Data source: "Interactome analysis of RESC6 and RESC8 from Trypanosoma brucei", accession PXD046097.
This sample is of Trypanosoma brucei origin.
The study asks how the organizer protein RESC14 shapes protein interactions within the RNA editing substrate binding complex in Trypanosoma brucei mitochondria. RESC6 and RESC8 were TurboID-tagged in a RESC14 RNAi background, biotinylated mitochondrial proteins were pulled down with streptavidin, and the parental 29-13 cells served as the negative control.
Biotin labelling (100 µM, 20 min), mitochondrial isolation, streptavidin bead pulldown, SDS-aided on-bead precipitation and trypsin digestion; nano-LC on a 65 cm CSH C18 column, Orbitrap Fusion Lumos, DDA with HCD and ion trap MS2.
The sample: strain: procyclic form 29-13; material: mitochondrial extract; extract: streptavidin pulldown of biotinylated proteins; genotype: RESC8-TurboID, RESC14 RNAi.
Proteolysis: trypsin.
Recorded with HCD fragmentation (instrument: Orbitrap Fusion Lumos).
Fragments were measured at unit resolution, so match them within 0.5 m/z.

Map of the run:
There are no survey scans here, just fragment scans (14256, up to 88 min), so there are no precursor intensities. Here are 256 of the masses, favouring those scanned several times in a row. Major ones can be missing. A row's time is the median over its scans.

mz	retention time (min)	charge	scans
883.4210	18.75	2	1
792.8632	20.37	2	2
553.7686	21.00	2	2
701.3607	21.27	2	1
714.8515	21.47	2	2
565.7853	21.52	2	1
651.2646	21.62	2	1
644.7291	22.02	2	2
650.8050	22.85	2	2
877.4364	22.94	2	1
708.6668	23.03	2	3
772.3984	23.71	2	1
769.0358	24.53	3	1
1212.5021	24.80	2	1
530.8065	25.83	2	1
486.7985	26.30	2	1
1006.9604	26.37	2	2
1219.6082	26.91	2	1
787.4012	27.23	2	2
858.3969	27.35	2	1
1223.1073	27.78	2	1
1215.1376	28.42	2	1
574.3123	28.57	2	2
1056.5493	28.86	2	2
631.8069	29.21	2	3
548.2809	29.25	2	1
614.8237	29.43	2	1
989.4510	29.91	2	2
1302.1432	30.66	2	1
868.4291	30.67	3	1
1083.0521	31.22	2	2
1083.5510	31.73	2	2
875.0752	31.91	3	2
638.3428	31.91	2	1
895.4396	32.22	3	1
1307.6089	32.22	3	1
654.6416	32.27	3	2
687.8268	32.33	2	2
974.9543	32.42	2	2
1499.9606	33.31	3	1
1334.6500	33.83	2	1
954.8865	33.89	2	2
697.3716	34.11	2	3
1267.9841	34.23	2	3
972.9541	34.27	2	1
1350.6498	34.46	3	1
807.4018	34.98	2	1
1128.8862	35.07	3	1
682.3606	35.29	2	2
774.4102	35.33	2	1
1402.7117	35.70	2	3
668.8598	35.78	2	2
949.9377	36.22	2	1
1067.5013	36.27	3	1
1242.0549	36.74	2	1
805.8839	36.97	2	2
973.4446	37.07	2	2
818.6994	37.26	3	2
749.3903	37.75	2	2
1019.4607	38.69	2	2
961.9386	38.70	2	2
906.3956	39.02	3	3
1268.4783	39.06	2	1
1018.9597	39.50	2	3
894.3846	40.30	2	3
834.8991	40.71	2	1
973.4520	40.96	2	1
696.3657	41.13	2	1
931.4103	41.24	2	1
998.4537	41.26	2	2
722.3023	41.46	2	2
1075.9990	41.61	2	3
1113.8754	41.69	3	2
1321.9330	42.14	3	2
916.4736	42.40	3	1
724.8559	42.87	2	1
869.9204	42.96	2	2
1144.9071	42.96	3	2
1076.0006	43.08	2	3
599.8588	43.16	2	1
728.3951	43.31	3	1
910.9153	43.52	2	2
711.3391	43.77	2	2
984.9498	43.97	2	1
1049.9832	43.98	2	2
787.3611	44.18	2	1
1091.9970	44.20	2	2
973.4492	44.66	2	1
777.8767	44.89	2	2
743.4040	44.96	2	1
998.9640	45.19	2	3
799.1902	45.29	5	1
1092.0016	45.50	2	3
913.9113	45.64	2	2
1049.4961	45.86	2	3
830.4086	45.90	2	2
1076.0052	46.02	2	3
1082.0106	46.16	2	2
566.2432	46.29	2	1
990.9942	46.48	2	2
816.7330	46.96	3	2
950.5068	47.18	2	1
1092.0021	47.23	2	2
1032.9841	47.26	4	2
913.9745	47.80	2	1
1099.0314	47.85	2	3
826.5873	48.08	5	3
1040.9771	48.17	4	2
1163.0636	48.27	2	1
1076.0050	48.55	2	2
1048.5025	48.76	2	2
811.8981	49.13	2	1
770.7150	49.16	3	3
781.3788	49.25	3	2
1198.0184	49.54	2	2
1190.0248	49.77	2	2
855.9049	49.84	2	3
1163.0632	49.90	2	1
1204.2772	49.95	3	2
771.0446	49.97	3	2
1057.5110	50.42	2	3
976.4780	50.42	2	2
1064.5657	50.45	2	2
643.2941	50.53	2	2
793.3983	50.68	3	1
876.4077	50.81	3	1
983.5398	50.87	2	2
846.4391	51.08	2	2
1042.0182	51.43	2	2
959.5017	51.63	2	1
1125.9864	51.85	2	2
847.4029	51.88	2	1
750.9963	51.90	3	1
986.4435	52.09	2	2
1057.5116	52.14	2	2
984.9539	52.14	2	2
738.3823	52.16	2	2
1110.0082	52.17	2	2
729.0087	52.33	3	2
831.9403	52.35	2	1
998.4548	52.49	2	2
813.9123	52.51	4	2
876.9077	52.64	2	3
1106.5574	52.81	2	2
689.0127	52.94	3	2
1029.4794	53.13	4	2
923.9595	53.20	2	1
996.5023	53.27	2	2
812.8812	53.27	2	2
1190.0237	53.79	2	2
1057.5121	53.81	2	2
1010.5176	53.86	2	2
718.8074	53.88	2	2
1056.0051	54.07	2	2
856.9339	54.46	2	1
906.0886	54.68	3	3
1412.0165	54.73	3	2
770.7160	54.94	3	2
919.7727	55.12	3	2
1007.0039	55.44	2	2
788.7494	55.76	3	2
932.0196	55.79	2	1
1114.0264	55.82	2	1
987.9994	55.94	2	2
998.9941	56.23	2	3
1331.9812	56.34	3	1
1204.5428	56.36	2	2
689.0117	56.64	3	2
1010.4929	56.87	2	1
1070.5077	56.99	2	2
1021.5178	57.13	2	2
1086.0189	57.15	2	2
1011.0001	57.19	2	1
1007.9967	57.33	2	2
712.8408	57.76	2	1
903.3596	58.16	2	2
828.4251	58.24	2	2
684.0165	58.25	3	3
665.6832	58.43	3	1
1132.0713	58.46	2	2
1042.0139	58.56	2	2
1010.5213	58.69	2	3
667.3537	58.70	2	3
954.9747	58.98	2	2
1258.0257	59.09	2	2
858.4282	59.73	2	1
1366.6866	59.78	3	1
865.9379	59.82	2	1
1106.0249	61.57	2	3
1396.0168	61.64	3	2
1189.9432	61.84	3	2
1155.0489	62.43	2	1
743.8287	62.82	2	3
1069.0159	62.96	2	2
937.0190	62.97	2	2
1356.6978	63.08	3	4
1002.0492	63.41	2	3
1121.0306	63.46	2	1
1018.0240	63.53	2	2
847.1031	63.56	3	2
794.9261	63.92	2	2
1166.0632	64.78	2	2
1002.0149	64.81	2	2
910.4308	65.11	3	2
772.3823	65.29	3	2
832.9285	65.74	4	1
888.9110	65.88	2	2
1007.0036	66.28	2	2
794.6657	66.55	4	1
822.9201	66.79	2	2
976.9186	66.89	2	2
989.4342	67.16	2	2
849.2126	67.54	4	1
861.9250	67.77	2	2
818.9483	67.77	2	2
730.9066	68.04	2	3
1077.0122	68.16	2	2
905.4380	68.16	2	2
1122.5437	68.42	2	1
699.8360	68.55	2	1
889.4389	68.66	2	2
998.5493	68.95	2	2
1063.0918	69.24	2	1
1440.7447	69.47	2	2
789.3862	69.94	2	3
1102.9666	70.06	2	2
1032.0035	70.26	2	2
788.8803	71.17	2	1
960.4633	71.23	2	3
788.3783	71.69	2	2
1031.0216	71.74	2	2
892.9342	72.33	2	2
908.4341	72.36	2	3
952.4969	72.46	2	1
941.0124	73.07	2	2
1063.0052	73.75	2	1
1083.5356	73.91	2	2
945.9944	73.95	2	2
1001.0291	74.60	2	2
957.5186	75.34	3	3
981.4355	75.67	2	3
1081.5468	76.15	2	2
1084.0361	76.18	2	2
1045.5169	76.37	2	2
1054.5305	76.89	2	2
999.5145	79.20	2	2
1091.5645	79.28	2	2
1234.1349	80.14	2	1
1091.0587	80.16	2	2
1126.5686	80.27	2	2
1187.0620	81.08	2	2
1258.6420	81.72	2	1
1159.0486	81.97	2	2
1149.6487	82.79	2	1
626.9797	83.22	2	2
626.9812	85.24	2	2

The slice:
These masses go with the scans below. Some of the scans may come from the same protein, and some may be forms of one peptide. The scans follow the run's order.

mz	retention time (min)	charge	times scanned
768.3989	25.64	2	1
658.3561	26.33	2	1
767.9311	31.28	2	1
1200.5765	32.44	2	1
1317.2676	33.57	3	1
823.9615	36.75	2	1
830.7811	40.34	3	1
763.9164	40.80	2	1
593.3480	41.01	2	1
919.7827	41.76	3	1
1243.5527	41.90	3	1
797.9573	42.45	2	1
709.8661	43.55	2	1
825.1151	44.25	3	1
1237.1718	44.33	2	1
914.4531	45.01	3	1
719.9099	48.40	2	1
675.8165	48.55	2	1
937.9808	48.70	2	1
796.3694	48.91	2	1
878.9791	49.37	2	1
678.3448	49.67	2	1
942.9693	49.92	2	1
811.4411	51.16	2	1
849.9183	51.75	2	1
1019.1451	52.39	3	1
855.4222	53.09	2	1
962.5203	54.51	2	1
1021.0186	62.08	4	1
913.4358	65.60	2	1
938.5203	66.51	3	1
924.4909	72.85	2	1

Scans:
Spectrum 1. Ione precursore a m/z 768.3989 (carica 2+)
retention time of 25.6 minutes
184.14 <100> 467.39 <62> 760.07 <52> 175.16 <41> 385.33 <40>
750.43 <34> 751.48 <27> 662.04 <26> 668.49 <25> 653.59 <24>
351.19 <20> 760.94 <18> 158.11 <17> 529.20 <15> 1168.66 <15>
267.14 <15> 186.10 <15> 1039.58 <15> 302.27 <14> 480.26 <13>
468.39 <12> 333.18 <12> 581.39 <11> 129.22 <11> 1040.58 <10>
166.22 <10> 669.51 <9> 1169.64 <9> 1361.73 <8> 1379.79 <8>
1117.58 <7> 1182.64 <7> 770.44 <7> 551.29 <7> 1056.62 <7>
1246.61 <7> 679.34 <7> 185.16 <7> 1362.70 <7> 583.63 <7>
Marked peaks: 158.11 [y1-NH3]; 175.16 [y1]; 186.10 [a2]; 333.18 [b3-H2O]; 351.19 [b3]; 480.26 [b4]; 529.20 [y8++]; 551.29 [b5]; 581.39 [y4]; 662.04 [y10++]; 679.34 [b6]; 1039.58 [y8-NH3]; 1040.58 [y8-NH3 M+1]; 1056.62 [y8]; 1168.66 [y9-NH3]; 1169.64 [y9-NH3 M+1]; 1361.73 [b11]; 1362.70 [b11 M+1]
Proposed sequence: NVHEAQFEHLRR (0.99)
From: Uncharacterized protein (Tb09.211.3000, Q38DK6)

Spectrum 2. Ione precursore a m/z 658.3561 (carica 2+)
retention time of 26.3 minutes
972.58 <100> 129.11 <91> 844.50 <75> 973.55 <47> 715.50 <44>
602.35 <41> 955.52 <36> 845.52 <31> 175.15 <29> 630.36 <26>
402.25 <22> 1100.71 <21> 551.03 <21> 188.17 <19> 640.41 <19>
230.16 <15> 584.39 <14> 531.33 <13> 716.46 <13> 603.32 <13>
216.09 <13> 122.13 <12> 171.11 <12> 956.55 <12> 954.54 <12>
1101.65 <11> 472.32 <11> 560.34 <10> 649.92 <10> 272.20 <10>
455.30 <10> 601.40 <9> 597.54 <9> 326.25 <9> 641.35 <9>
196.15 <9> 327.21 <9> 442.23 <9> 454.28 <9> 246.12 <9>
Marked peaks: 175.15 [y1]; 188.17 [a2]; 216.09 [b2]; 272.20 [y2-NH3]; 326.25 [b3-H2O]; 402.25 [y3]; 454.28 [b4-H2O]; 455.30 [b4-NH3]; 472.32 [b4]; 531.33 [y4]; 551.03 [y9++]; 584.39 [y5-H2O or b5-NH3]; 601.40 [b5 or y10++]; 602.35 [y5]; 603.32 [y5 M+1]; 715.50 [y6]; 716.46 [y6 M+1]; 844.50 [y7]; 845.52 [y7 M+1]; 954.54 [y8-H2O]; 955.52 [y8-NH3]; 956.55 [y8-NH3 M+1]; 972.58 [y8]; 973.55 [y8 M+1]; 1100.71 [y9]; 1101.65 [y9 M+1]
Proposed sequence: NTKQEIAEINR (0.99)
From: Keratin, type II cytoskeletal 6A (KRT6A, P02538, Homo sapiens) (or a close relative), a common contaminant

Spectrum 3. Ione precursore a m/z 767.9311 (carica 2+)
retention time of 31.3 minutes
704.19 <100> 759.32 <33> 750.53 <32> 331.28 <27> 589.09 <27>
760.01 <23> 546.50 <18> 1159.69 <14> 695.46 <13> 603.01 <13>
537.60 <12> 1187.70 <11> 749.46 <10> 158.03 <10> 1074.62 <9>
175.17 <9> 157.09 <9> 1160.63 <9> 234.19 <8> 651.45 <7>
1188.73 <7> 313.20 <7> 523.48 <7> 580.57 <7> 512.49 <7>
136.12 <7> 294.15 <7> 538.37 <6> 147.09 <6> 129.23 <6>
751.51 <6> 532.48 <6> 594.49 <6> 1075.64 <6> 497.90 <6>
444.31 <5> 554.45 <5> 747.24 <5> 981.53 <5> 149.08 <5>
Marked peaks: 136.12 [Imm-Y]; 147.09 [y1]; 234.19 [y2]; 313.20 [y3-H2O]; 331.28 [y3]; 444.31 [y4]; 537.60 [b4-NH3 or b8-H2O++]; 546.50 [b8++]; 554.45 [b4]; 603.01 [b9++]; 651.45 [b5]; 759.32 [prec-H2O++]; 981.53 [y8]; 1074.62 [b8-NH3]; 1075.64 [b8-NH3 M+1]; 1187.70 [b9-NH3]; 1188.73 [b9-NH3 M+1]
Proposed sequence: RQIRPYYNLPSK (0.99)
From: Uncharacterized protein (Tb09.211.3000, Q38DK6)

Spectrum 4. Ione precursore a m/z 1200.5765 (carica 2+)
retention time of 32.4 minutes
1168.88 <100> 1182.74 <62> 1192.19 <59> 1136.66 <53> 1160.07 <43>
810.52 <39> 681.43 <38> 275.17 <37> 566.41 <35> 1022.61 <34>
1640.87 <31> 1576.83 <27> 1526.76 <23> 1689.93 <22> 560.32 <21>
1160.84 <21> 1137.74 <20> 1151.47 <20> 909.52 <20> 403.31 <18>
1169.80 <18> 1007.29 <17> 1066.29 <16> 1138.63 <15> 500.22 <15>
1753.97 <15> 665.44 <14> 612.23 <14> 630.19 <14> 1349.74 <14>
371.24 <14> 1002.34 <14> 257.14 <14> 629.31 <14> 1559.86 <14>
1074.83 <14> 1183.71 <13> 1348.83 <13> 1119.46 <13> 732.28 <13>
Marked peaks: 257.14 [y2-H2O]; 275.17 [y2]; 403.31 [y3]; 500.22 [b5-H2O]; 566.41 [y4]; 629.31 [b6-H2O]; 630.19 [b6-NH3]; 681.43 [y5]; 732.28 [a7]; 810.52 [y6]; 909.52 [y7]; 1022.61 [y8]; 1526.76 [y12]; 1640.87 [y13]; 1753.97 [y14]
Proposed sequence: TSQNSELNNM[Oxidation]QDLVEDYKKK (0.99)
From: Keratin, type II cytoskeletal 2 epidermal (KRT2, P35908, Homo sapiens) (or a close relative), a common contaminant

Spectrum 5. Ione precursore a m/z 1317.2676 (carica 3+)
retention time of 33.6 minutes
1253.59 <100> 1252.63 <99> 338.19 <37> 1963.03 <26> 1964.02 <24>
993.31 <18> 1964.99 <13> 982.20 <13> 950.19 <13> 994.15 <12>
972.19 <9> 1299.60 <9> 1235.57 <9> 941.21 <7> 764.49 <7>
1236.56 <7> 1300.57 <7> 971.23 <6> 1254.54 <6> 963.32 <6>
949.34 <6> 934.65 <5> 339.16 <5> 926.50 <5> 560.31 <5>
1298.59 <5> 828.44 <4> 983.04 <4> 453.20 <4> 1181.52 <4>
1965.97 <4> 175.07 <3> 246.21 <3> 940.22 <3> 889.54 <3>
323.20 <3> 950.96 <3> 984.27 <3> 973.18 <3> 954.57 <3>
Marked peaks: -
Proposed sequence: unknown

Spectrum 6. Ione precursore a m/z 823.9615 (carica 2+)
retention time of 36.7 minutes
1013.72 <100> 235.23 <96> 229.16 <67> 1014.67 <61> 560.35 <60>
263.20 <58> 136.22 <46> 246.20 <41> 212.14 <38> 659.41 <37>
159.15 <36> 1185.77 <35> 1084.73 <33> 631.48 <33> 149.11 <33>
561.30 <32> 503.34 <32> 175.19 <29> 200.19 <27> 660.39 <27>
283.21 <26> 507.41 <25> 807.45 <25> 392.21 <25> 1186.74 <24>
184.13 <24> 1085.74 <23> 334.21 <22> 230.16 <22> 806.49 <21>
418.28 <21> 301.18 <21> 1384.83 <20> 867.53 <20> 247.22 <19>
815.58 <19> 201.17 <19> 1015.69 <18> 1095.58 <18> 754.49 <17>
Marked peaks: 235.23 [a2]; 263.20 [b2]; 334.21 [b3]; 503.34 [y4]; 507.41 [y9++]; 631.48 [y5]; 815.58 [y7]; 1013.72 [y9]; 1014.67 [y9 M+1]; 1084.73 [y10]; 1085.74 [y10 M+1]; 1185.77 [y11]; 1186.74 [y11 M+1]; 1384.83 [y13]
Proposed sequence: YVAQTAPTAIKDQLK (0.99)
From: Transmembrane protein (Tb03.48K5.720, Q582P1)

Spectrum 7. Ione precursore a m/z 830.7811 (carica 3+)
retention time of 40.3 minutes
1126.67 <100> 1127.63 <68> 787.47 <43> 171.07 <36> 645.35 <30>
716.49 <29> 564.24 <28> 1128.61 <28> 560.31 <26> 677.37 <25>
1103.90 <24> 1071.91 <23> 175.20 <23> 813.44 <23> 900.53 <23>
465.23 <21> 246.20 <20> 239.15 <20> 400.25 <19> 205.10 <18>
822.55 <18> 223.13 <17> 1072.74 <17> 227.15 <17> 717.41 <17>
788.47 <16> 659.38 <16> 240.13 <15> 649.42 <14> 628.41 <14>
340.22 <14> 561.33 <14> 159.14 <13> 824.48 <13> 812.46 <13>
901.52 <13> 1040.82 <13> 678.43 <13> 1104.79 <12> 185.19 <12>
Marked peaks: 171.07 [b2]; 175.20 [y1]; 246.20 [y2]; 400.25 [y4]; 564.24 [y12++]; 645.35 [y7]; 716.49 [y8]; 717.41 [y8 M+1]; 787.47 [y9]; 788.47 [y9 M+1]; 824.48 [prec-H2O+++]; 900.53 [y10]; 901.52 [y10 M+1]; 1103.90 [y21++]; 1126.67 [y12]; 1127.63 [y12 M+1]
Proposed sequence: AVIPTHEVLM[Oxidation]QKPELAAGSTPGAR at M+1 (0.85)
From: Uncharacterized protein (Tb09.211.3000, Q38DK6)

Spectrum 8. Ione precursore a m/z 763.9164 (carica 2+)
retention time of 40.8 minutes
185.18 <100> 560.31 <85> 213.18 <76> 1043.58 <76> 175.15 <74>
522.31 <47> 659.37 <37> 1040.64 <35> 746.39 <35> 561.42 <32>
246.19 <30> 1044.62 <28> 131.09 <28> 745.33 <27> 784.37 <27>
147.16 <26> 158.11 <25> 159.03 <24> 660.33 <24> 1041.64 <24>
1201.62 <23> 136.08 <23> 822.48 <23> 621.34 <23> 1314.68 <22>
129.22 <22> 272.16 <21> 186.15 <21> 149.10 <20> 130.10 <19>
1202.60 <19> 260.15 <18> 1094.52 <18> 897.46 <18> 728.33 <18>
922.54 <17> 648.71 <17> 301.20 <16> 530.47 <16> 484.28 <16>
Marked peaks: 129.22 [y1-H2O]; 136.08 [Imm-Y]; 147.16 [y1]; 185.18 [a2]; 213.18 [b2]; 260.15 [y2]; 484.28 [b5]; 522.31 [y8++]; 560.31 [y4]; 561.42 [y4 M+1]; 1043.58 [y8]; 1044.62 [y8 M+1]; 1201.62 [y10]; 1202.60 [y10 M+1]; 1314.68 [y11]
Proposed sequence: LVLGTPEEQHYIK (0.99)
From: SET domain-containing protein (Tb03.27F10.740, Q57WV8)

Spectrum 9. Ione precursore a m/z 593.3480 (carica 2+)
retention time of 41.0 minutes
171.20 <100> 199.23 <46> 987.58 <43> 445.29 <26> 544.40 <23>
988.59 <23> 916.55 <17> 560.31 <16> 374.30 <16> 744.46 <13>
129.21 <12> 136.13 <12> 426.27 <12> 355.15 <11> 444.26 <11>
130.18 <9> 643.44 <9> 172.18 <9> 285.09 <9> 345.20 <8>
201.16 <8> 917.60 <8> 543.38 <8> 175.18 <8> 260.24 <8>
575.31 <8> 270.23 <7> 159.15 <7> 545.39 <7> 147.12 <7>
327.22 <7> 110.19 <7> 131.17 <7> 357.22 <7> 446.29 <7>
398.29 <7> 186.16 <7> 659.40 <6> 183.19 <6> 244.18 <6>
Marked peaks: 129.21 [y1-H2O]; 147.12 [y1]; 171.20 [a2]; 199.23 [b2]; 260.24 [y2]; 270.23 [b3]; 327.22 [b4]; 357.22 [y3-NH3]; 374.30 [y3]; 445.29 [y4]; 446.29 [y4 M+1]; 543.38 [b6]; 544.40 [y5]; 545.39 [y5 M+1]; 643.44 [y6]; 744.46 [y7]; 916.55 [y9]; 917.60 [y9 M+1]; 987.58 [y10]; 988.59 [y10 M+1]
Proposed sequence: VVAGDTVVANLK (0.99)
From: Uncharacterized protein (Tb09.160.1790, Q38FL2)

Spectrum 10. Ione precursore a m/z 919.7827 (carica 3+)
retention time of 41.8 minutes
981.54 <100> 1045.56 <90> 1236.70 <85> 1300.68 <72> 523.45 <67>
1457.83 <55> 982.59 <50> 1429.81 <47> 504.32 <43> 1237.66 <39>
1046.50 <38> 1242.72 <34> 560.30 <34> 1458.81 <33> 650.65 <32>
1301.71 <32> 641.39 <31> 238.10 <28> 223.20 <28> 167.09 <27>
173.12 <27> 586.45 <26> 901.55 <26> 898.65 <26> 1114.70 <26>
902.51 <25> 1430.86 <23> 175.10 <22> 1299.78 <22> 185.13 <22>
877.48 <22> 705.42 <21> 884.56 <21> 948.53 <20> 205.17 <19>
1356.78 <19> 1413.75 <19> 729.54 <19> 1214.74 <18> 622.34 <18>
Marked peaks: 173.12 [a2]; 175.10 [y1]; 504.32 [b4]; 523.45 [y10++]; 586.45 [b11++]; 650.65 [b13++]; 705.42 [y6]; 729.54 [b15++]; 877.48 [y8]; 898.65 [b8]; 948.53 [y9]; 1045.56 [y10]; 1046.50 [y10 M+1]; 1114.70 [b10]; 1214.74 [a12]; 1242.72 [b12]; 1299.78 [b13]; 1300.68 [y13]; 1301.71 [y13 M+1]; 1356.78 [b14]; 1457.83 [b15]
Proposed sequence: SIFRPPTVSEGAGGTPSAPAGDANTPM[Oxidation]R (0.90)
From: Uncharacterized protein (Tb09.211.3000, Q38DK6)

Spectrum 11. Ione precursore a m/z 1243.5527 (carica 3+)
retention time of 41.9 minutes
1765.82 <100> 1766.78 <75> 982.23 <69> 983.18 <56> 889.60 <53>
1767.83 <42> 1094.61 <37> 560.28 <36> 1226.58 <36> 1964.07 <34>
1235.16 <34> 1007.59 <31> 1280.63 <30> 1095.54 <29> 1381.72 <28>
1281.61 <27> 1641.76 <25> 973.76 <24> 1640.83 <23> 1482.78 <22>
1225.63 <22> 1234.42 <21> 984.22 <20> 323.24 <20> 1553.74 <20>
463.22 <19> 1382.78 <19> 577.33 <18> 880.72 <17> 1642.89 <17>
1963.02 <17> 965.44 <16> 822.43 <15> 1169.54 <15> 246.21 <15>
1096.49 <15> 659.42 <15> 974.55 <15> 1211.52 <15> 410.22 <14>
Marked peaks: -
Proposed sequence: unidentified

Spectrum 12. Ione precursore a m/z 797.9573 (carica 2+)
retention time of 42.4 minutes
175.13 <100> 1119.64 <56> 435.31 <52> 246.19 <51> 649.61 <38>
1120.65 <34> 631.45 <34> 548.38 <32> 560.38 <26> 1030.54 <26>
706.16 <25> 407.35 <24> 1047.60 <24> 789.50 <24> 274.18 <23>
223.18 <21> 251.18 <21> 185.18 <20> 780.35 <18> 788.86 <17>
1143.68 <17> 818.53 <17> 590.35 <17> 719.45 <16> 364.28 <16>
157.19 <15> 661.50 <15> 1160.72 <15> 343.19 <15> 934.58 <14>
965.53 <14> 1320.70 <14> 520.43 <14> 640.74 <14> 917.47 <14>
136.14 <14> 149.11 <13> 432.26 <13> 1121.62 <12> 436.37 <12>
Marked peaks: 157.19 [a2 or y1-H2O]; 175.13 [y1]; 185.18 [b2]; 407.35 [a4]; 435.31 [b4]; 436.37 [b4 M+1]; 520.43 [a5]; 548.38 [b5]; 631.45 [y6]; 649.61 [y12++]; 661.50 [b6]; 706.16 [y13++]; 788.86 [prec-H2O++]; 917.47 [y9-NH3]; 934.58 [y9]; 1030.54 [y10-NH3]; 1047.60 [y10]; 1143.68 [y11-NH3]; 1160.72 [y11]
Proposed sequence: AILHILSTDVSGGRR (0.99)
From: Uncharacterized protein (Tb09.160.3050, Q38F97)

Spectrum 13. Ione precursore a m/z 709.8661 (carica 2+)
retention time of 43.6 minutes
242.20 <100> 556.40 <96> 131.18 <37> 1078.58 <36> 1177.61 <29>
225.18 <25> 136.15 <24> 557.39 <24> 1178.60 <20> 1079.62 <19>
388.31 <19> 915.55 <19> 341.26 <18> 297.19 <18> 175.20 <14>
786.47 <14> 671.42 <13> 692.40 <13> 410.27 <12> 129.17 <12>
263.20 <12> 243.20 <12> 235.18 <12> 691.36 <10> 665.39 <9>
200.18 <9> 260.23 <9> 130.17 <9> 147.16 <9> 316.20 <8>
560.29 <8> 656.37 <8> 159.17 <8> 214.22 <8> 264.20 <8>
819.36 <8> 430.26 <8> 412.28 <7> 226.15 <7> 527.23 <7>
Marked peaks: 129.17 [y1-H2O]; 136.15 [Imm-Y]; 147.16 [y1]; 214.22 [a2]; 225.18 [b2-NH3]; 242.20 [b2]; 260.23 [y2]; 341.26 [b3]; 388.31 [y4]; 556.40 [y6]; 557.39 [y6 M+1]; 671.42 [y7]; 786.47 [y8]; 915.55 [y9]; 1078.58 [y10]; 1079.62 [y10 M+1]; 1177.61 [y11]; 1178.60 [y11 M+1]
Proposed sequence: IQVYEDDPAGALK (0.99)
From: Uncharacterized protein (Tb08.29H22.400, Q57W10)

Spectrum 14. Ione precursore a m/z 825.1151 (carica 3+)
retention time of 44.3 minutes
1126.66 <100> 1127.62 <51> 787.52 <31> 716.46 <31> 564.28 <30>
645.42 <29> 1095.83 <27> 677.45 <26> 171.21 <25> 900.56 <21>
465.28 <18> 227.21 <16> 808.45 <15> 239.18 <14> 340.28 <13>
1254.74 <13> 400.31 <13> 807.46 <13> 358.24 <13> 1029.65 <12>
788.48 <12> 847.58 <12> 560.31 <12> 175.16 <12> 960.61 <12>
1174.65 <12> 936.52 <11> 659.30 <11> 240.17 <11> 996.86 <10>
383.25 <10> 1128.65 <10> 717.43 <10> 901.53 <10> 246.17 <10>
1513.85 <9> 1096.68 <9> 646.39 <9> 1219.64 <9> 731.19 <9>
Marked peaks: 171.21 [b2]; 175.16 [y1]; 246.17 [y2]; 383.25 [y4-NH3]; 400.31 [y4]; 564.28 [y12++]; 645.42 [y7]; 646.39 [y7 M+1]; 716.46 [y8]; 717.43 [y8 M+1]; 787.52 [y9]; 788.48 [y9 M+1]; 847.58 [b8]; 900.56 [y10]; 901.53 [y10 M+1]; 960.61 [b9]; 996.86 [y19++]; 1029.65 [y11]; 1095.83 [y21++]; 1126.66 [y12]; 1127.62 [y12 M+1]; 1219.64 [b11]; 1254.74 [y13]; 1513.85 [y15]
Proposed sequence: AVIPTHEVLMQKPELAAGSTPGAR (0.99)
From: Uncharacterized protein (Tb09.211.3000, Q38DK6)

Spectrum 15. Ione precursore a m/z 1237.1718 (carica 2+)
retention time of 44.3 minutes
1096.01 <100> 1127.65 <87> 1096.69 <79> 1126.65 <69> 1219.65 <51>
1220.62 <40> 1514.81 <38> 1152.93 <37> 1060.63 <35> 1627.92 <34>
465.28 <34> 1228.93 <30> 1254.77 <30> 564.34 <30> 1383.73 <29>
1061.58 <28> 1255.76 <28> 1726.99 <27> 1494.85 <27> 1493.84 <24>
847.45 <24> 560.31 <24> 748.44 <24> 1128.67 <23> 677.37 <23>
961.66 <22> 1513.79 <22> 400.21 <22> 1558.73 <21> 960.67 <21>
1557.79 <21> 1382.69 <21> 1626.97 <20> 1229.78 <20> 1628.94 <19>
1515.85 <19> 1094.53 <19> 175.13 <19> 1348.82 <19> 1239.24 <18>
Same neutral mass as scan 14, in a different charge state and at about the same time. Recurring here: scan 14's b9, b11, y1, y4, y12, y13, y15 and y21++.
Marked peaks: 175.13 [y1]; 400.21 [y4]; 748.44 [b7]; 847.45 [b8]; 960.67 [b9]; 1096.01 [y21++]; 1126.65 [y12]; 1219.65 [b11]; 1220.62 [b11 M+1]; 1254.77 [y13]; 1255.76 [y13 M+1]; 1382.69 [y14]; 1513.79 [y15]; 1626.97 [y16]
Proposed sequence: AVIPTHEVLMQKPELAAGSTPGAR (0.90)
From: Uncharacterized protein (Tb09.211.3000, Q38DK6)

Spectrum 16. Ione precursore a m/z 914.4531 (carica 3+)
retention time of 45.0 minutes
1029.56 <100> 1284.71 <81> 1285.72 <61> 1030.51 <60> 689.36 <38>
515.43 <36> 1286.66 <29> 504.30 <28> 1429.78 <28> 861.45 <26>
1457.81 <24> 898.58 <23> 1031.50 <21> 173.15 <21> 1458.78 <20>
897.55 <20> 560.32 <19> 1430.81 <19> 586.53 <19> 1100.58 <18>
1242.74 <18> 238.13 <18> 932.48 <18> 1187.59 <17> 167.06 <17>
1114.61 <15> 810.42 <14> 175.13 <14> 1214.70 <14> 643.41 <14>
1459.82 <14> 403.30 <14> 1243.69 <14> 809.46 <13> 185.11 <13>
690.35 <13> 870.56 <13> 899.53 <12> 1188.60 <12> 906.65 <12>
Compared with scan 10, this peptide measures about 15.99 Da lighter. The peaks in common include scan 10's b8, b10, b11++, b12, b15 and y1. Moved by the same mass, divided by the ion's charge: scan 10's y6 to 689.36, y8 to 861.45, y9 to 932.48, y10 to 1029.56, y10++ to 515.43.
Marked peaks: 173.15 [a2]; 175.13 [y1]; 403.30 [y3]; 504.30 [y4 or b4]; 515.43 [y10++]; 586.53 [b11++]; 689.36 [y6]; 690.35 [y6 M+1]; 861.45 [y8]; 870.56 [a8 or y19-NH3++]; 898.58 [b8]; 899.53 [b8 M+1]; 932.48 [y9]; 1029.56 [y10]; 1030.51 [y10 M+1]; 1100.58 [y11]; 1114.61 [b10]; 1187.59 [y12]; 1188.60 [y12 M+1]; 1214.70 [a12]; 1242.74 [b12]; 1243.69 [b12 M+1]; 1284.71 [y13]; 1285.72 [y13 M+1]; 1457.81 [b15]; 1458.78 [b15 M+1]
Proposed sequence: SIFRPPTVSEGAGGTPSAPAGDANTPMR (0.99)
From: Uncharacterized protein (Tb09.211.3000, Q38DK6)

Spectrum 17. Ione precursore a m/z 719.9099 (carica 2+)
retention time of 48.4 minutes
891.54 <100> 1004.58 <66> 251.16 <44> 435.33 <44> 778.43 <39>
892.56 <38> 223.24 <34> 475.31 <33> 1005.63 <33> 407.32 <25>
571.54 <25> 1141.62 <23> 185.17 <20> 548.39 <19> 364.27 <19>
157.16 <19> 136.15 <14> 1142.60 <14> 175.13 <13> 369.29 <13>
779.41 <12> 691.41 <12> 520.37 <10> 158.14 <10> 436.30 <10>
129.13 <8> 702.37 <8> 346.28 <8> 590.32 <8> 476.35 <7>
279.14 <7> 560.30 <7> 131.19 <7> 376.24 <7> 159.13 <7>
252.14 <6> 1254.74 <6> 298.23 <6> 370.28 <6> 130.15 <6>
Compared with scan 12, this peptide measures about 156.09 Da lighter. Shared peaks include that scan's b2, b4, b5 and y1. Shifted by that mass, divided by the ion's charge: scan 12's y6 to 475.31 (y5 here), y9 to 778.43 (y8 here), y10 to 891.54 (y9 here), y11 to 1004.58 (y10 here), y12++ to 571.54 (y11++ here).
Marked peaks: 157.16 [a2 or y1-H2O]; 175.13 [y1]; 185.17 [b2]; 298.23 [b3]; 346.28 [y7++]; 376.24 [y4]; 407.32 [a4]; 435.33 [b4]; 436.30 [b4 M+1]; 475.31 [y5]; 476.35 [y5 M+1]; 520.37 [a5]; 548.39 [b5]; 571.54 [y11++]; 590.32 [y6]; 691.41 [y7]; 778.43 [y8]; 779.41 [y8 M+1]; 891.54 [y9]; 892.56 [y9 M+1]; 1004.58 [y10]; 1005.63 [y10 M+1]; 1141.62 [y11]; 1142.60 [y11 M+1]; 1254.74 [y12]
Proposed sequence: AILHILSTDVSGGR (0.99)
From: Uncharacterized protein (Tb09.160.3050, Q38F97)

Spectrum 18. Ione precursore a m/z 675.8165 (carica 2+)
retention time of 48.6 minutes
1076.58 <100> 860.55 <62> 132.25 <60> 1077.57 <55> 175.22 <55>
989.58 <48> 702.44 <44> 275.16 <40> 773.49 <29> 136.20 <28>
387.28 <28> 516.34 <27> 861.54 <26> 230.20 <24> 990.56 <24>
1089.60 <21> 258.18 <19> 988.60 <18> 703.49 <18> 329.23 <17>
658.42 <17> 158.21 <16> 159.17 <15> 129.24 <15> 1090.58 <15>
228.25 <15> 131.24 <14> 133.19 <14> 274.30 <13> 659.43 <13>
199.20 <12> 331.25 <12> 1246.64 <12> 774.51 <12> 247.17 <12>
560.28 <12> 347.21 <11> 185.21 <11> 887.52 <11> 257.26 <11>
Marked peaks: 158.21 [y1-NH3]; 159.17 [Imm-W]; 175.22 [y1]; 247.17 [a2]; 257.26 [y2-NH3 or b2-H2O]; 258.18 [b2-NH3]; 274.30 [y2]; 275.16 [b2]; 387.28 [y3 or y6++]; 516.34 [y4]; 560.28 [b5-H2O]; 702.44 [y5]; 703.49 [y5 M+1]; 773.49 [y6]; 774.51 [y6 M+1]; 860.55 [y7]; 861.54 [y7 M+1]; 989.58 [y8]; 990.56 [y8 M+1]; 1076.58 [y9]
Proposed sequence: NC[Carbamidomethyl]SESAWELVR (0.99)
From: Uncharacterized protein (Tb09.160.1790, Q38FL2)

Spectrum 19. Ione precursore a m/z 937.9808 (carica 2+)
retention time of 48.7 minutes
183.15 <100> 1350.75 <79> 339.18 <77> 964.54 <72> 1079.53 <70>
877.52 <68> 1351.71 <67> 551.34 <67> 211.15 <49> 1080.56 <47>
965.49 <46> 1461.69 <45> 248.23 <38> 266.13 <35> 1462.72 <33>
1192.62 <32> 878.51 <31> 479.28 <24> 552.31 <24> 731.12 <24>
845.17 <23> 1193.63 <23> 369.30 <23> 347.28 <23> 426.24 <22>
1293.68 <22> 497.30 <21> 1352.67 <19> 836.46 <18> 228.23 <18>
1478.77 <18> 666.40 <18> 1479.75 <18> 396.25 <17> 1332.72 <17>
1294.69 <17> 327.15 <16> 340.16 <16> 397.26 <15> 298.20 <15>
Marked peaks: 248.23 [y2]; 266.13 [b3-H2O]; 347.28 [y3]; 369.30 [a4]; 397.26 [b4]; 497.30 [a5]; 551.34 [y5]; 552.31 [y5 M+1]; 666.40 [y6 or b7-NH3]; 731.12 [y14-H2O++]; 845.17 [y16++]; 877.52 [y8]; 878.51 [y8 M+1]; 964.54 [y9]; 965.49 [y9 M+1]; 1079.53 [y10]; 1080.56 [y10 M+1]; 1192.62 [y11]; 1193.63 [y11 M+1]; 1293.68 [y12]; 1294.69 [y12 M+1]; 1332.72 [y13-H2O]; 1350.75 [y13]; 1351.71 [y13 M+1]; 1461.69 [y14-NH3]; 1462.72 [y14-NH3 M+1]; 1478.77 [y14]; 1479.75 [y14 M+1]
Proposed sequence: VSPIQGTIDSPNDGFVTK (0.99)
From: SET domain-containing protein (Tb03.27F10.740, Q57WV8)

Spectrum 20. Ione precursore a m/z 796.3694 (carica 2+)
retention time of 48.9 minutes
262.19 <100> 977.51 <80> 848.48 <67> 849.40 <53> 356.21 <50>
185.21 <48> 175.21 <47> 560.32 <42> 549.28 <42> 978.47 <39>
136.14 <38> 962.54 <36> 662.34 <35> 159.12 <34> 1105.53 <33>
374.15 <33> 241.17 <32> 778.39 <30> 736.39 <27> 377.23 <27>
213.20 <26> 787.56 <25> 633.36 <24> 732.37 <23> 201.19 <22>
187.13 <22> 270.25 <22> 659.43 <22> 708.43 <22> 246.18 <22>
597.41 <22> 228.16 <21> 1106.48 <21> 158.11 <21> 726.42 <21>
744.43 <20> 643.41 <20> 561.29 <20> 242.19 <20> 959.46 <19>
Marked peaks: 158.11 [y1-NH3]; 159.12 [Imm-W]; 175.21 [y1]; 241.17 [b2-H2O]; 262.19 [y2]; 356.21 [b3-H2O]; 374.15 [b3]; 377.23 [y3]; 549.28 [y5]; 597.41 [b5-H2O]; 662.34 [y6]; 726.42 [b6-H2O]; 744.43 [b6]; 787.56 [prec-H2O++]; 848.48 [y7]; 959.46 [y8-H2O]; 977.51 [y8]; 978.47 [y8 M+1]; 1105.53 [y9]; 1106.48 [y9 M+1]
Proposed sequence: EEDLKEWLGDDSR (0.99)
From: Uncharacterized protein (Tb09.211.3000, Q38DK6)

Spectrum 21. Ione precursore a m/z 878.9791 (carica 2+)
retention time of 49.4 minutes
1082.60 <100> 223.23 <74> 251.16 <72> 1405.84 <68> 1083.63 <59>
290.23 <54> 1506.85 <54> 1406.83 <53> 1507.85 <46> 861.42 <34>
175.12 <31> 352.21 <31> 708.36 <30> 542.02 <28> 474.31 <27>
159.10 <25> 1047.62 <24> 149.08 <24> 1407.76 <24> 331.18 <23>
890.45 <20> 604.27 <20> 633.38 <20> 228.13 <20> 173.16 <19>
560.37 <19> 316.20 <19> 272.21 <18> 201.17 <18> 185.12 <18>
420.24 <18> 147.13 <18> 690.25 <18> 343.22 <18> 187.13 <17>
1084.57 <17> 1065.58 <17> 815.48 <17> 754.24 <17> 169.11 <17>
Marked peaks: 175.12 [y1]; 223.23 [a2]; 251.16 [b2]; 352.21 [b3]; 474.31 [y4]; 542.02 [y10++]; 754.24 [y14++]; 1065.58 [y10-NH3]; 1082.60 [y10]; 1083.63 [y10 M+1]; 1405.84 [y13]; 1406.83 [y13 M+1]; 1506.85 [y14]; 1507.85 [y14 M+1]
Proposed sequence: HITPLLPPMGPEPTTR (0.90)
From: Uncharacterized protein (Tb09.160.3050, Q38F97)

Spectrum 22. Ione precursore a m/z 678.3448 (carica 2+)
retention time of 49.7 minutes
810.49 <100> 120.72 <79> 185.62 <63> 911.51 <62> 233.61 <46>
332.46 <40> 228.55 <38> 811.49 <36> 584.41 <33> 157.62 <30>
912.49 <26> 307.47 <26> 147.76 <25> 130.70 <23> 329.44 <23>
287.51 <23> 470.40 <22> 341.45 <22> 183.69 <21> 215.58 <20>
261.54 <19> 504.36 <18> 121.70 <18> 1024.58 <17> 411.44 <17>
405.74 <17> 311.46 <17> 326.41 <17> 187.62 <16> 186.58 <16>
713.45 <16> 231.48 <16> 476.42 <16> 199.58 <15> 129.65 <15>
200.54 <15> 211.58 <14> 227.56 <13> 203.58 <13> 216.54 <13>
Marked peaks: 332.46 [b3]; 405.74 [y6++]; 470.40 [y3]; 584.41 [y4]; 713.45 [y5]; 810.49 [y6]; 811.49 [y6 M+1]; 911.51 [y7]; 912.49 [y7 M+1]; 1024.58 [y8]
Proposed sequence: LAFITPENYC[Carbamidomethyl]K (0.99)
From: Uncharacterized protein (Tb09.160.3050, Q38F97)

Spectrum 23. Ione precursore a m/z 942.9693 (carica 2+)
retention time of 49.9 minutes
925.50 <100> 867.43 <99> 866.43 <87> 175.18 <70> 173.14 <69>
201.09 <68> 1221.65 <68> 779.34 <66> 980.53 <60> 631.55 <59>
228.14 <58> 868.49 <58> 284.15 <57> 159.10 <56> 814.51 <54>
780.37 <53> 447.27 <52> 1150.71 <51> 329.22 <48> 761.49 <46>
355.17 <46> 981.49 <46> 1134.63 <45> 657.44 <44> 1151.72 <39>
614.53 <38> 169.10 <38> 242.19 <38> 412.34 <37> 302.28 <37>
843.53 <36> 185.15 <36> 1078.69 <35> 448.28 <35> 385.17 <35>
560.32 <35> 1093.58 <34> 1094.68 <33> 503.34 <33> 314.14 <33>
Marked peaks: 173.14 [a2]; 201.09 [b2]; 284.15 [b3-H2O]; 302.28 [b3]; 355.17 [b4-H2O]; 503.34 [y4]; 631.55 [y6]; 1134.63 [y10]; 1221.65 [y11]
Proposed sequence: SLTAC[Carbamidomethyl]MSFINEGADLKK (0.90)
From: Uncharacterized protein (Tb08.29H22.400, Q57W10)

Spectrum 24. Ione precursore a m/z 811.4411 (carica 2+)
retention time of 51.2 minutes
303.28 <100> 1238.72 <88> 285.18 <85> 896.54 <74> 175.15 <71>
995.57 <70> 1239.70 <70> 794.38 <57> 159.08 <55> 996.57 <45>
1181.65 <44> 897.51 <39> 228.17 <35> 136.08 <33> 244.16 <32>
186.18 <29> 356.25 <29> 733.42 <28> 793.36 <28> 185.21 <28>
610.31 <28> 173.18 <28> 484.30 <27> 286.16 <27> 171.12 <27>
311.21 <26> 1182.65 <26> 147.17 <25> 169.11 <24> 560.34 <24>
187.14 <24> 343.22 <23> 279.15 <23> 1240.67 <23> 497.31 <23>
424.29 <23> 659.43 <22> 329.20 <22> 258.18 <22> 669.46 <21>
Marked peaks: 136.08 [Imm-Y]; 159.08 [Imm-W]; 171.12 [b2]; 175.15 [y1]; 285.18 [b3]; 303.28 [y2]; 356.25 [a4]; 424.29 [b5-NH3]; 610.31 [b6-NH3]; 669.46 [y11++]; 733.42 [y6]; 896.54 [y7]; 897.51 [y7 M+1]; 995.57 [y8]; 996.57 [y8 M+1]; 1181.65 [y9]; 1182.65 [y9 M+1]; 1238.72 [y10]; 1239.70 [y10 M+1]
Proposed sequence: LGNVGWVYTITDKR (0.99)
From: ATP-dependent RNA helicase (Tb04.1H19.1490, D6XFK8)

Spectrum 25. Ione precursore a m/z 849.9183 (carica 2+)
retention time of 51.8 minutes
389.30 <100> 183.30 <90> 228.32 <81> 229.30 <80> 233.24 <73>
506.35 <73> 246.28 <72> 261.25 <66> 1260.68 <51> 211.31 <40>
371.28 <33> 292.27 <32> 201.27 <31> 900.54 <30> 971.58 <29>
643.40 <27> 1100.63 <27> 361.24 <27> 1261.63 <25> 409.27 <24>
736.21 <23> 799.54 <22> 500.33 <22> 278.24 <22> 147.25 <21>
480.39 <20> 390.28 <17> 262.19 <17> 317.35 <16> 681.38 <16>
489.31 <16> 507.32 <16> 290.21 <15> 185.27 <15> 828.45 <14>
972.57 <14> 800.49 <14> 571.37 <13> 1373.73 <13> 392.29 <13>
Marked peaks: 147.25 [y1]; 201.27 [a2]; 211.31 [b2-H2O]; 228.32 [y2-H2O]; 246.28 [y2]; 317.35 [y3]; 480.39 [y4]; 571.37 [a5]; 643.40 [y5]; 736.21 [y13++]; 799.54 [y7]; 800.49 [y7 M+1]; 900.54 [y8 or b8]; 971.58 [y9]; 972.57 [y9 M+1]; 1100.63 [y10]; 1260.68 [y11]; 1261.63 [y11 M+1]; 1373.73 [y12]
Proposed sequence: EVPLC[Carbamidomethyl]EATGVYYAVK (0.90)
From: Uncharacterized protein (Tb09.160.1790, Q38FL2)

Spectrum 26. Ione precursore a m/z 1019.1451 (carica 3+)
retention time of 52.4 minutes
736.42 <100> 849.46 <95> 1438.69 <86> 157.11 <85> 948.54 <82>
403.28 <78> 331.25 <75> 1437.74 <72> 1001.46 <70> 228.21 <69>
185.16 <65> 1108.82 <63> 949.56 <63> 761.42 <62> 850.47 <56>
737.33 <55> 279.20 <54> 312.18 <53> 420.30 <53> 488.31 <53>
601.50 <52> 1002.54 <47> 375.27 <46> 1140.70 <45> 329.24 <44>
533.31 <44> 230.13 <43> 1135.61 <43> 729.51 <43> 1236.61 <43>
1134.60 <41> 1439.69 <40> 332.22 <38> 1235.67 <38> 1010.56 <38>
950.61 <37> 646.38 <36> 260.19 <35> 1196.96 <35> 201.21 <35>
Marked peaks: 157.11 [a2 or y1-H2O]; 185.16 [b2]; 403.28 [y3]; 736.42 [y6]; 737.33 [y6 M+1]; 849.46 [y7]; 850.47 [y7 M+1]; 948.54 [y8]; 949.56 [y8 M+1]; 1134.60 [y10]; 1196.96 [y21++]; 1235.67 [y11]; 1437.74 [y13]
Proposed sequence: ALYDAELSQM[Oxidation]QTHISDTSVVLSMDNNR at M+1 (0.25); or ALYDAELSQ[Deamidated]M[Oxidation]QTHISDTSVVLSMDNNR (0.25); or ALYDAELSQM[Oxidation]Q[Deamidated]THISDTSVVLSMDNNR (0.25)
From: Keratin, type II cytoskeletal 6A (KRT6A, P02538, Homo sapiens) (or a close relative), a common contaminant, if the peptide is right

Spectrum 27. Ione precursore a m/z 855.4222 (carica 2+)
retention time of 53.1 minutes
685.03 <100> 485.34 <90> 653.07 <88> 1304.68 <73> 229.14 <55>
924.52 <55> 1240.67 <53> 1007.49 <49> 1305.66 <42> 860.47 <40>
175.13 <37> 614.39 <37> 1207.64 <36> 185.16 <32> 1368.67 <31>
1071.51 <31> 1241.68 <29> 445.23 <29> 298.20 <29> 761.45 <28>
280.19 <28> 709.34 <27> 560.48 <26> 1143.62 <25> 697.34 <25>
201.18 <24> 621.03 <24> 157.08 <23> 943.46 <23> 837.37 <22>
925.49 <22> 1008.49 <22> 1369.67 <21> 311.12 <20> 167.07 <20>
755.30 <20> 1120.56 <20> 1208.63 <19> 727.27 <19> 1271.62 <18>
Marked peaks: -
Proposed sequence: not identified

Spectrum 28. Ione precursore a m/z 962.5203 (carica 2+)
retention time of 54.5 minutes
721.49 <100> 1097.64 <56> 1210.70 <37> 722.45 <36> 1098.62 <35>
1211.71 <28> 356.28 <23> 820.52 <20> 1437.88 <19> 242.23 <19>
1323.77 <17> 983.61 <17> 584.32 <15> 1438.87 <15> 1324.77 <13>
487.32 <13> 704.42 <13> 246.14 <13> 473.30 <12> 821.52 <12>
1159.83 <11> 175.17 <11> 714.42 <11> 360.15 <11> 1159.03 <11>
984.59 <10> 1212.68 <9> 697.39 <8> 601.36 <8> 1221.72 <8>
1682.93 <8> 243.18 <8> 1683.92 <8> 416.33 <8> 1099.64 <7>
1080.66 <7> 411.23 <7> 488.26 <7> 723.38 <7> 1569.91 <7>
Marked peaks: 175.17 [y1]; 242.23 [b2]; 356.28 [b3]; 416.33 [y3]; 487.32 [b4 or y4]; 584.32 [b5-NH3]; 601.36 [b5]; 697.39 [b6-NH3]; 704.42 [y6-NH3]; 714.42 [b6]; 721.49 [y6]; 722.45 [y6 M+1]; 820.52 [y7]; 821.52 [y7 M+1]; 983.61 [y8]; 984.59 [y8 M+1]; 1080.66 [y9-NH3]; 1097.64 [y9]; 1098.62 [y9 M+1]; 1210.70 [y10]; 1211.71 [y10 M+1]; 1323.77 [y11]; 1324.77 [y11 M+1]; 1437.88 [y12]; 1438.87 [y12 M+1]; 1682.93 [y14]; 1683.92 [y14 M+1]
Proposed sequence: LQNMNLINYVPHAQLR (0.99)
From: Uncharacterized protein (Tb09.211.3000, Q38DK6)

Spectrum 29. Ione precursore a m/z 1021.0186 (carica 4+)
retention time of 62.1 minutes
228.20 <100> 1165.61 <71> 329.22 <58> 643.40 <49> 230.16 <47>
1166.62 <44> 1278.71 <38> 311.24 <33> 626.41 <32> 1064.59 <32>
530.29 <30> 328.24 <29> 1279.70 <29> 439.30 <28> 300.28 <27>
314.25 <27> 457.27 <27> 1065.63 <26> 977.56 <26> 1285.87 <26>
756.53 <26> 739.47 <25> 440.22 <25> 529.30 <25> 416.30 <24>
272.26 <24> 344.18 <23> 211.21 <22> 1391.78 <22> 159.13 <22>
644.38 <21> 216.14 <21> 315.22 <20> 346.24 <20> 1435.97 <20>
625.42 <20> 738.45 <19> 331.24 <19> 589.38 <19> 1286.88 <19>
Marked peaks: -
Proposed sequence: unknown

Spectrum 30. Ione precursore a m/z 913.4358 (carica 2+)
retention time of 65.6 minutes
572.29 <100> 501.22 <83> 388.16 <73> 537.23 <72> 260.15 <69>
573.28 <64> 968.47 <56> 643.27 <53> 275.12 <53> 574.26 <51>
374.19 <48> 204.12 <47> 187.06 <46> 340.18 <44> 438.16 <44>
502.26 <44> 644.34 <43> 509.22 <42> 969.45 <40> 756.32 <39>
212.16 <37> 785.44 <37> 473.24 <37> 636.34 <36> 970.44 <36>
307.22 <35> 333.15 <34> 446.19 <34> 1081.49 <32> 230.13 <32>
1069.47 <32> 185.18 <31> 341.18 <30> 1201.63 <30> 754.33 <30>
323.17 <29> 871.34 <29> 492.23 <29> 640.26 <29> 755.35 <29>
Marked peaks: -
Proposed sequence: no confident match

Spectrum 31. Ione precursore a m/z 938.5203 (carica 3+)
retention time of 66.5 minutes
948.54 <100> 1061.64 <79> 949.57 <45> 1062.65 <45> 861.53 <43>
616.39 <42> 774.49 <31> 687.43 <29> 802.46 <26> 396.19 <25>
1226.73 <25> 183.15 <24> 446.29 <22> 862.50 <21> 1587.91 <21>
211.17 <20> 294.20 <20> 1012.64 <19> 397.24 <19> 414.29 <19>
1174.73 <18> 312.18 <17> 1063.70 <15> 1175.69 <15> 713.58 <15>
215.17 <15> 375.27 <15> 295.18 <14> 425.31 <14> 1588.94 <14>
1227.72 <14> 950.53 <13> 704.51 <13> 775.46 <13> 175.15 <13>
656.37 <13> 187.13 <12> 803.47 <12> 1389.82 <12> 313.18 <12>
Marked peaks: 175.15 [y1]; 187.13 [a2]; 215.17 [b2]; 294.20 [b3-H2O]; 312.18 [b3]; 375.27 [y3]; 425.31 [b4]; 446.29 [y4]; 616.39 [y6]; 687.43 [y7]; 774.49 [y8]; 775.46 [y8 M+1]; 861.53 [y9]; 862.50 [y9 M+1]; 948.54 [y10]; 949.57 [y10 M+1]; 1061.64 [y11]; 1062.65 [y11 M+1]; 1174.73 [y12]; 1175.69 [y12 M+1]; 1226.73 [b12]; 1227.72 [b12 M+1]; 1389.82 [y14]; 1587.91 [y16]; 1588.94 [y16 M+1]
Proposed sequence: LTPLPSTSSTLQPTNTLLSSSAGIASLR (0.99)
From: Uncharacterized protein (Tb08.26E13.370, Q57X13)

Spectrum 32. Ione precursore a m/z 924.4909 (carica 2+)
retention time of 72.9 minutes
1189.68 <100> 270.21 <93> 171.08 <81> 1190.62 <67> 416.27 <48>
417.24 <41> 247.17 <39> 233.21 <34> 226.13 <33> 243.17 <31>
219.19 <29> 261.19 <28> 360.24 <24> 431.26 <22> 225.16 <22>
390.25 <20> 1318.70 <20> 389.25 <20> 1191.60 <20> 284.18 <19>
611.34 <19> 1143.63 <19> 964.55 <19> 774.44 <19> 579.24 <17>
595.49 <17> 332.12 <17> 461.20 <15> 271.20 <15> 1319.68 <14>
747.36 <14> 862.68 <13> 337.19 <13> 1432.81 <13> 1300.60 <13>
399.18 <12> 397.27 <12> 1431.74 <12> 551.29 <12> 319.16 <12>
Marked peaks: 270.21 [b2]; 389.25 [a3]; 399.18 [b3-H2O]; 461.20 [y8++]; 774.44 [b6-NH3]; 1300.60 [y11-H2O]; 1318.70 [y11]; 1319.68 [y11 M+1]; 1431.74 [y12]; 1432.81 [y12 M+1]
Proposed sequence: RIFLFNHM[Oxidation]LKNEGGR (0.50)
From: Oxidoreductase (Tb11.01.5760, Q382C0), if the peptide is right

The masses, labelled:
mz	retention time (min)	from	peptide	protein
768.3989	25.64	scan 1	NVHEAQFEHLRR	Uncharacterized protein (Q38DK6)
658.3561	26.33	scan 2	NTKQEIAEINR	KRT6A of Homo sapiens (or a close relative), a contaminant
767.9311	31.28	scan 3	RQIRPYYNLPSK	Uncharacterized protein (Q38DK6)
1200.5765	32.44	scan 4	TSQNSELNNM[Oxidation]QDLVEDYKKK	KRT2 of Homo sapiens (or a close relative), a contaminant
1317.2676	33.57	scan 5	unknown	-
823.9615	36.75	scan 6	YVAQTAPTAIKDQLK	Tb03.48K5.720
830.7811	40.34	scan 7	AVIPTHEVLM[Oxidation]QKPELAAGSTPGAR at M+1	Uncharacterized protein (Q38DK6)
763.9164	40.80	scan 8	LVLGTPEEQHYIK	Tb03.27F10.740
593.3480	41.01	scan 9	VVAGDTVVANLK	Uncharacterized protein (Q38FL2)
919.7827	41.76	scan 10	SIFRPPTVSEGAGGTPSAPAGDANTPM[Oxidation]R	Uncharacterized protein (Q38DK6)
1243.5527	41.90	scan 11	unknown	-
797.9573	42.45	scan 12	AILHILSTDVSGGRR	Uncharacterized protein (Q38F97)
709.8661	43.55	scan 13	IQVYEDDPAGALK	Tb08.29H22.400
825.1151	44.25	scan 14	AVIPTHEVLMQKPELAAGSTPGAR	Uncharacterized protein (Q38DK6)
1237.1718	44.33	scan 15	AVIPTHEVLMQKPELAAGSTPGAR	Uncharacterized protein (Q38DK6)
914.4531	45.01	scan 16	SIFRPPTVSEGAGGTPSAPAGDANTPMR	Uncharacterized protein (Q38DK6)
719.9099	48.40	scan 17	AILHILSTDVSGGR	Uncharacterized protein (Q38F97)
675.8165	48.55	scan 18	NC[Carbamidomethyl]SESAWELVR	Uncharacterized protein (Q38FL2)
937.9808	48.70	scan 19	VSPIQGTIDSPNDGFVTK	Tb03.27F10.740
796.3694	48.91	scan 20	EEDLKEWLGDDSR	Uncharacterized protein (Q38DK6)
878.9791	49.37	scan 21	HITPLLPPMGPEPTTR	Uncharacterized protein (Q38F97)
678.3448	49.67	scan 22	LAFITPENYC[Carbamidomethyl]K	Uncharacterized protein (Q38F97)
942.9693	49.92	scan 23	SLTAC[Carbamidomethyl]MSFINEGADLKK	Tb08.29H22.400
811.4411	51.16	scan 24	LGNVGWVYTITDKR	ATP-dependent RNA helicase (D6XFK8)
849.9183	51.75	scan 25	EVPLC[Carbamidomethyl]EATGVYYAVK	Uncharacterized protein (Q38FL2)
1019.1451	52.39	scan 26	ALYDAELSQM[Oxidation]QTHISDTSVVLSMDNNR at M+1 (only a guess)	KRT6A of Homo sapiens (or a close relative), a contaminant, if the peptide is right
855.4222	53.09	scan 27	unknown	-
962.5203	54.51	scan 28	LQNMNLINYVPHAQLR	Uncharacterized protein (Q38DK6)
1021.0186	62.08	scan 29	unknown	-
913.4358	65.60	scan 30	unknown	-
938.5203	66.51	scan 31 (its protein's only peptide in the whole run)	LTPLPSTSSTLQPTNTLLSSSAGIASLR	Tb08.26E13.370 (rests on one peptide)
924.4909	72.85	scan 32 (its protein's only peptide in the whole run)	RIFLFNHM[Oxidation]LKNEGGR (uncertain)	Oxidoreductase (Q382C0), if the peptide is right (rests on one peptide)

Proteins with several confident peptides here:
- Scans 1, 3, 7, 10, 14, 15, 16, 20 and 28: 6 peptides of Uncharacterized protein (Tb09.211.3000, Q38DK6). These scans cover residues 10-21, 48-59, 142-157, 243-255, 305-332 and 387-410 of its 440 residues.
- Scans 8 and 19: 2 peptides of SET domain-containing protein (Tb03.27F10.740, Q57WV8). These scans cover residues 51-68 and 131-143 of its 334 residues.
- Scans 9, 18 and 25: 3 peptides of Uncharacterized protein (Tb09.160.1790, Q38FL2). These scans cover residues 205-216, 234-248 and 281-291 of its 566 residues.
- Scans 12, 17, 21 and 22: 4 peptides of Uncharacterized protein (Tb09.160.3050, Q38F97). These scans cover residues 133-143, 237-251 and 281-296 of its 431 residues.
- Scans 13 and 23: 2 peptides of Uncharacterized protein (Tb08.29H22.400, Q57W10). These scans cover residues 288-317 of its 410 residues.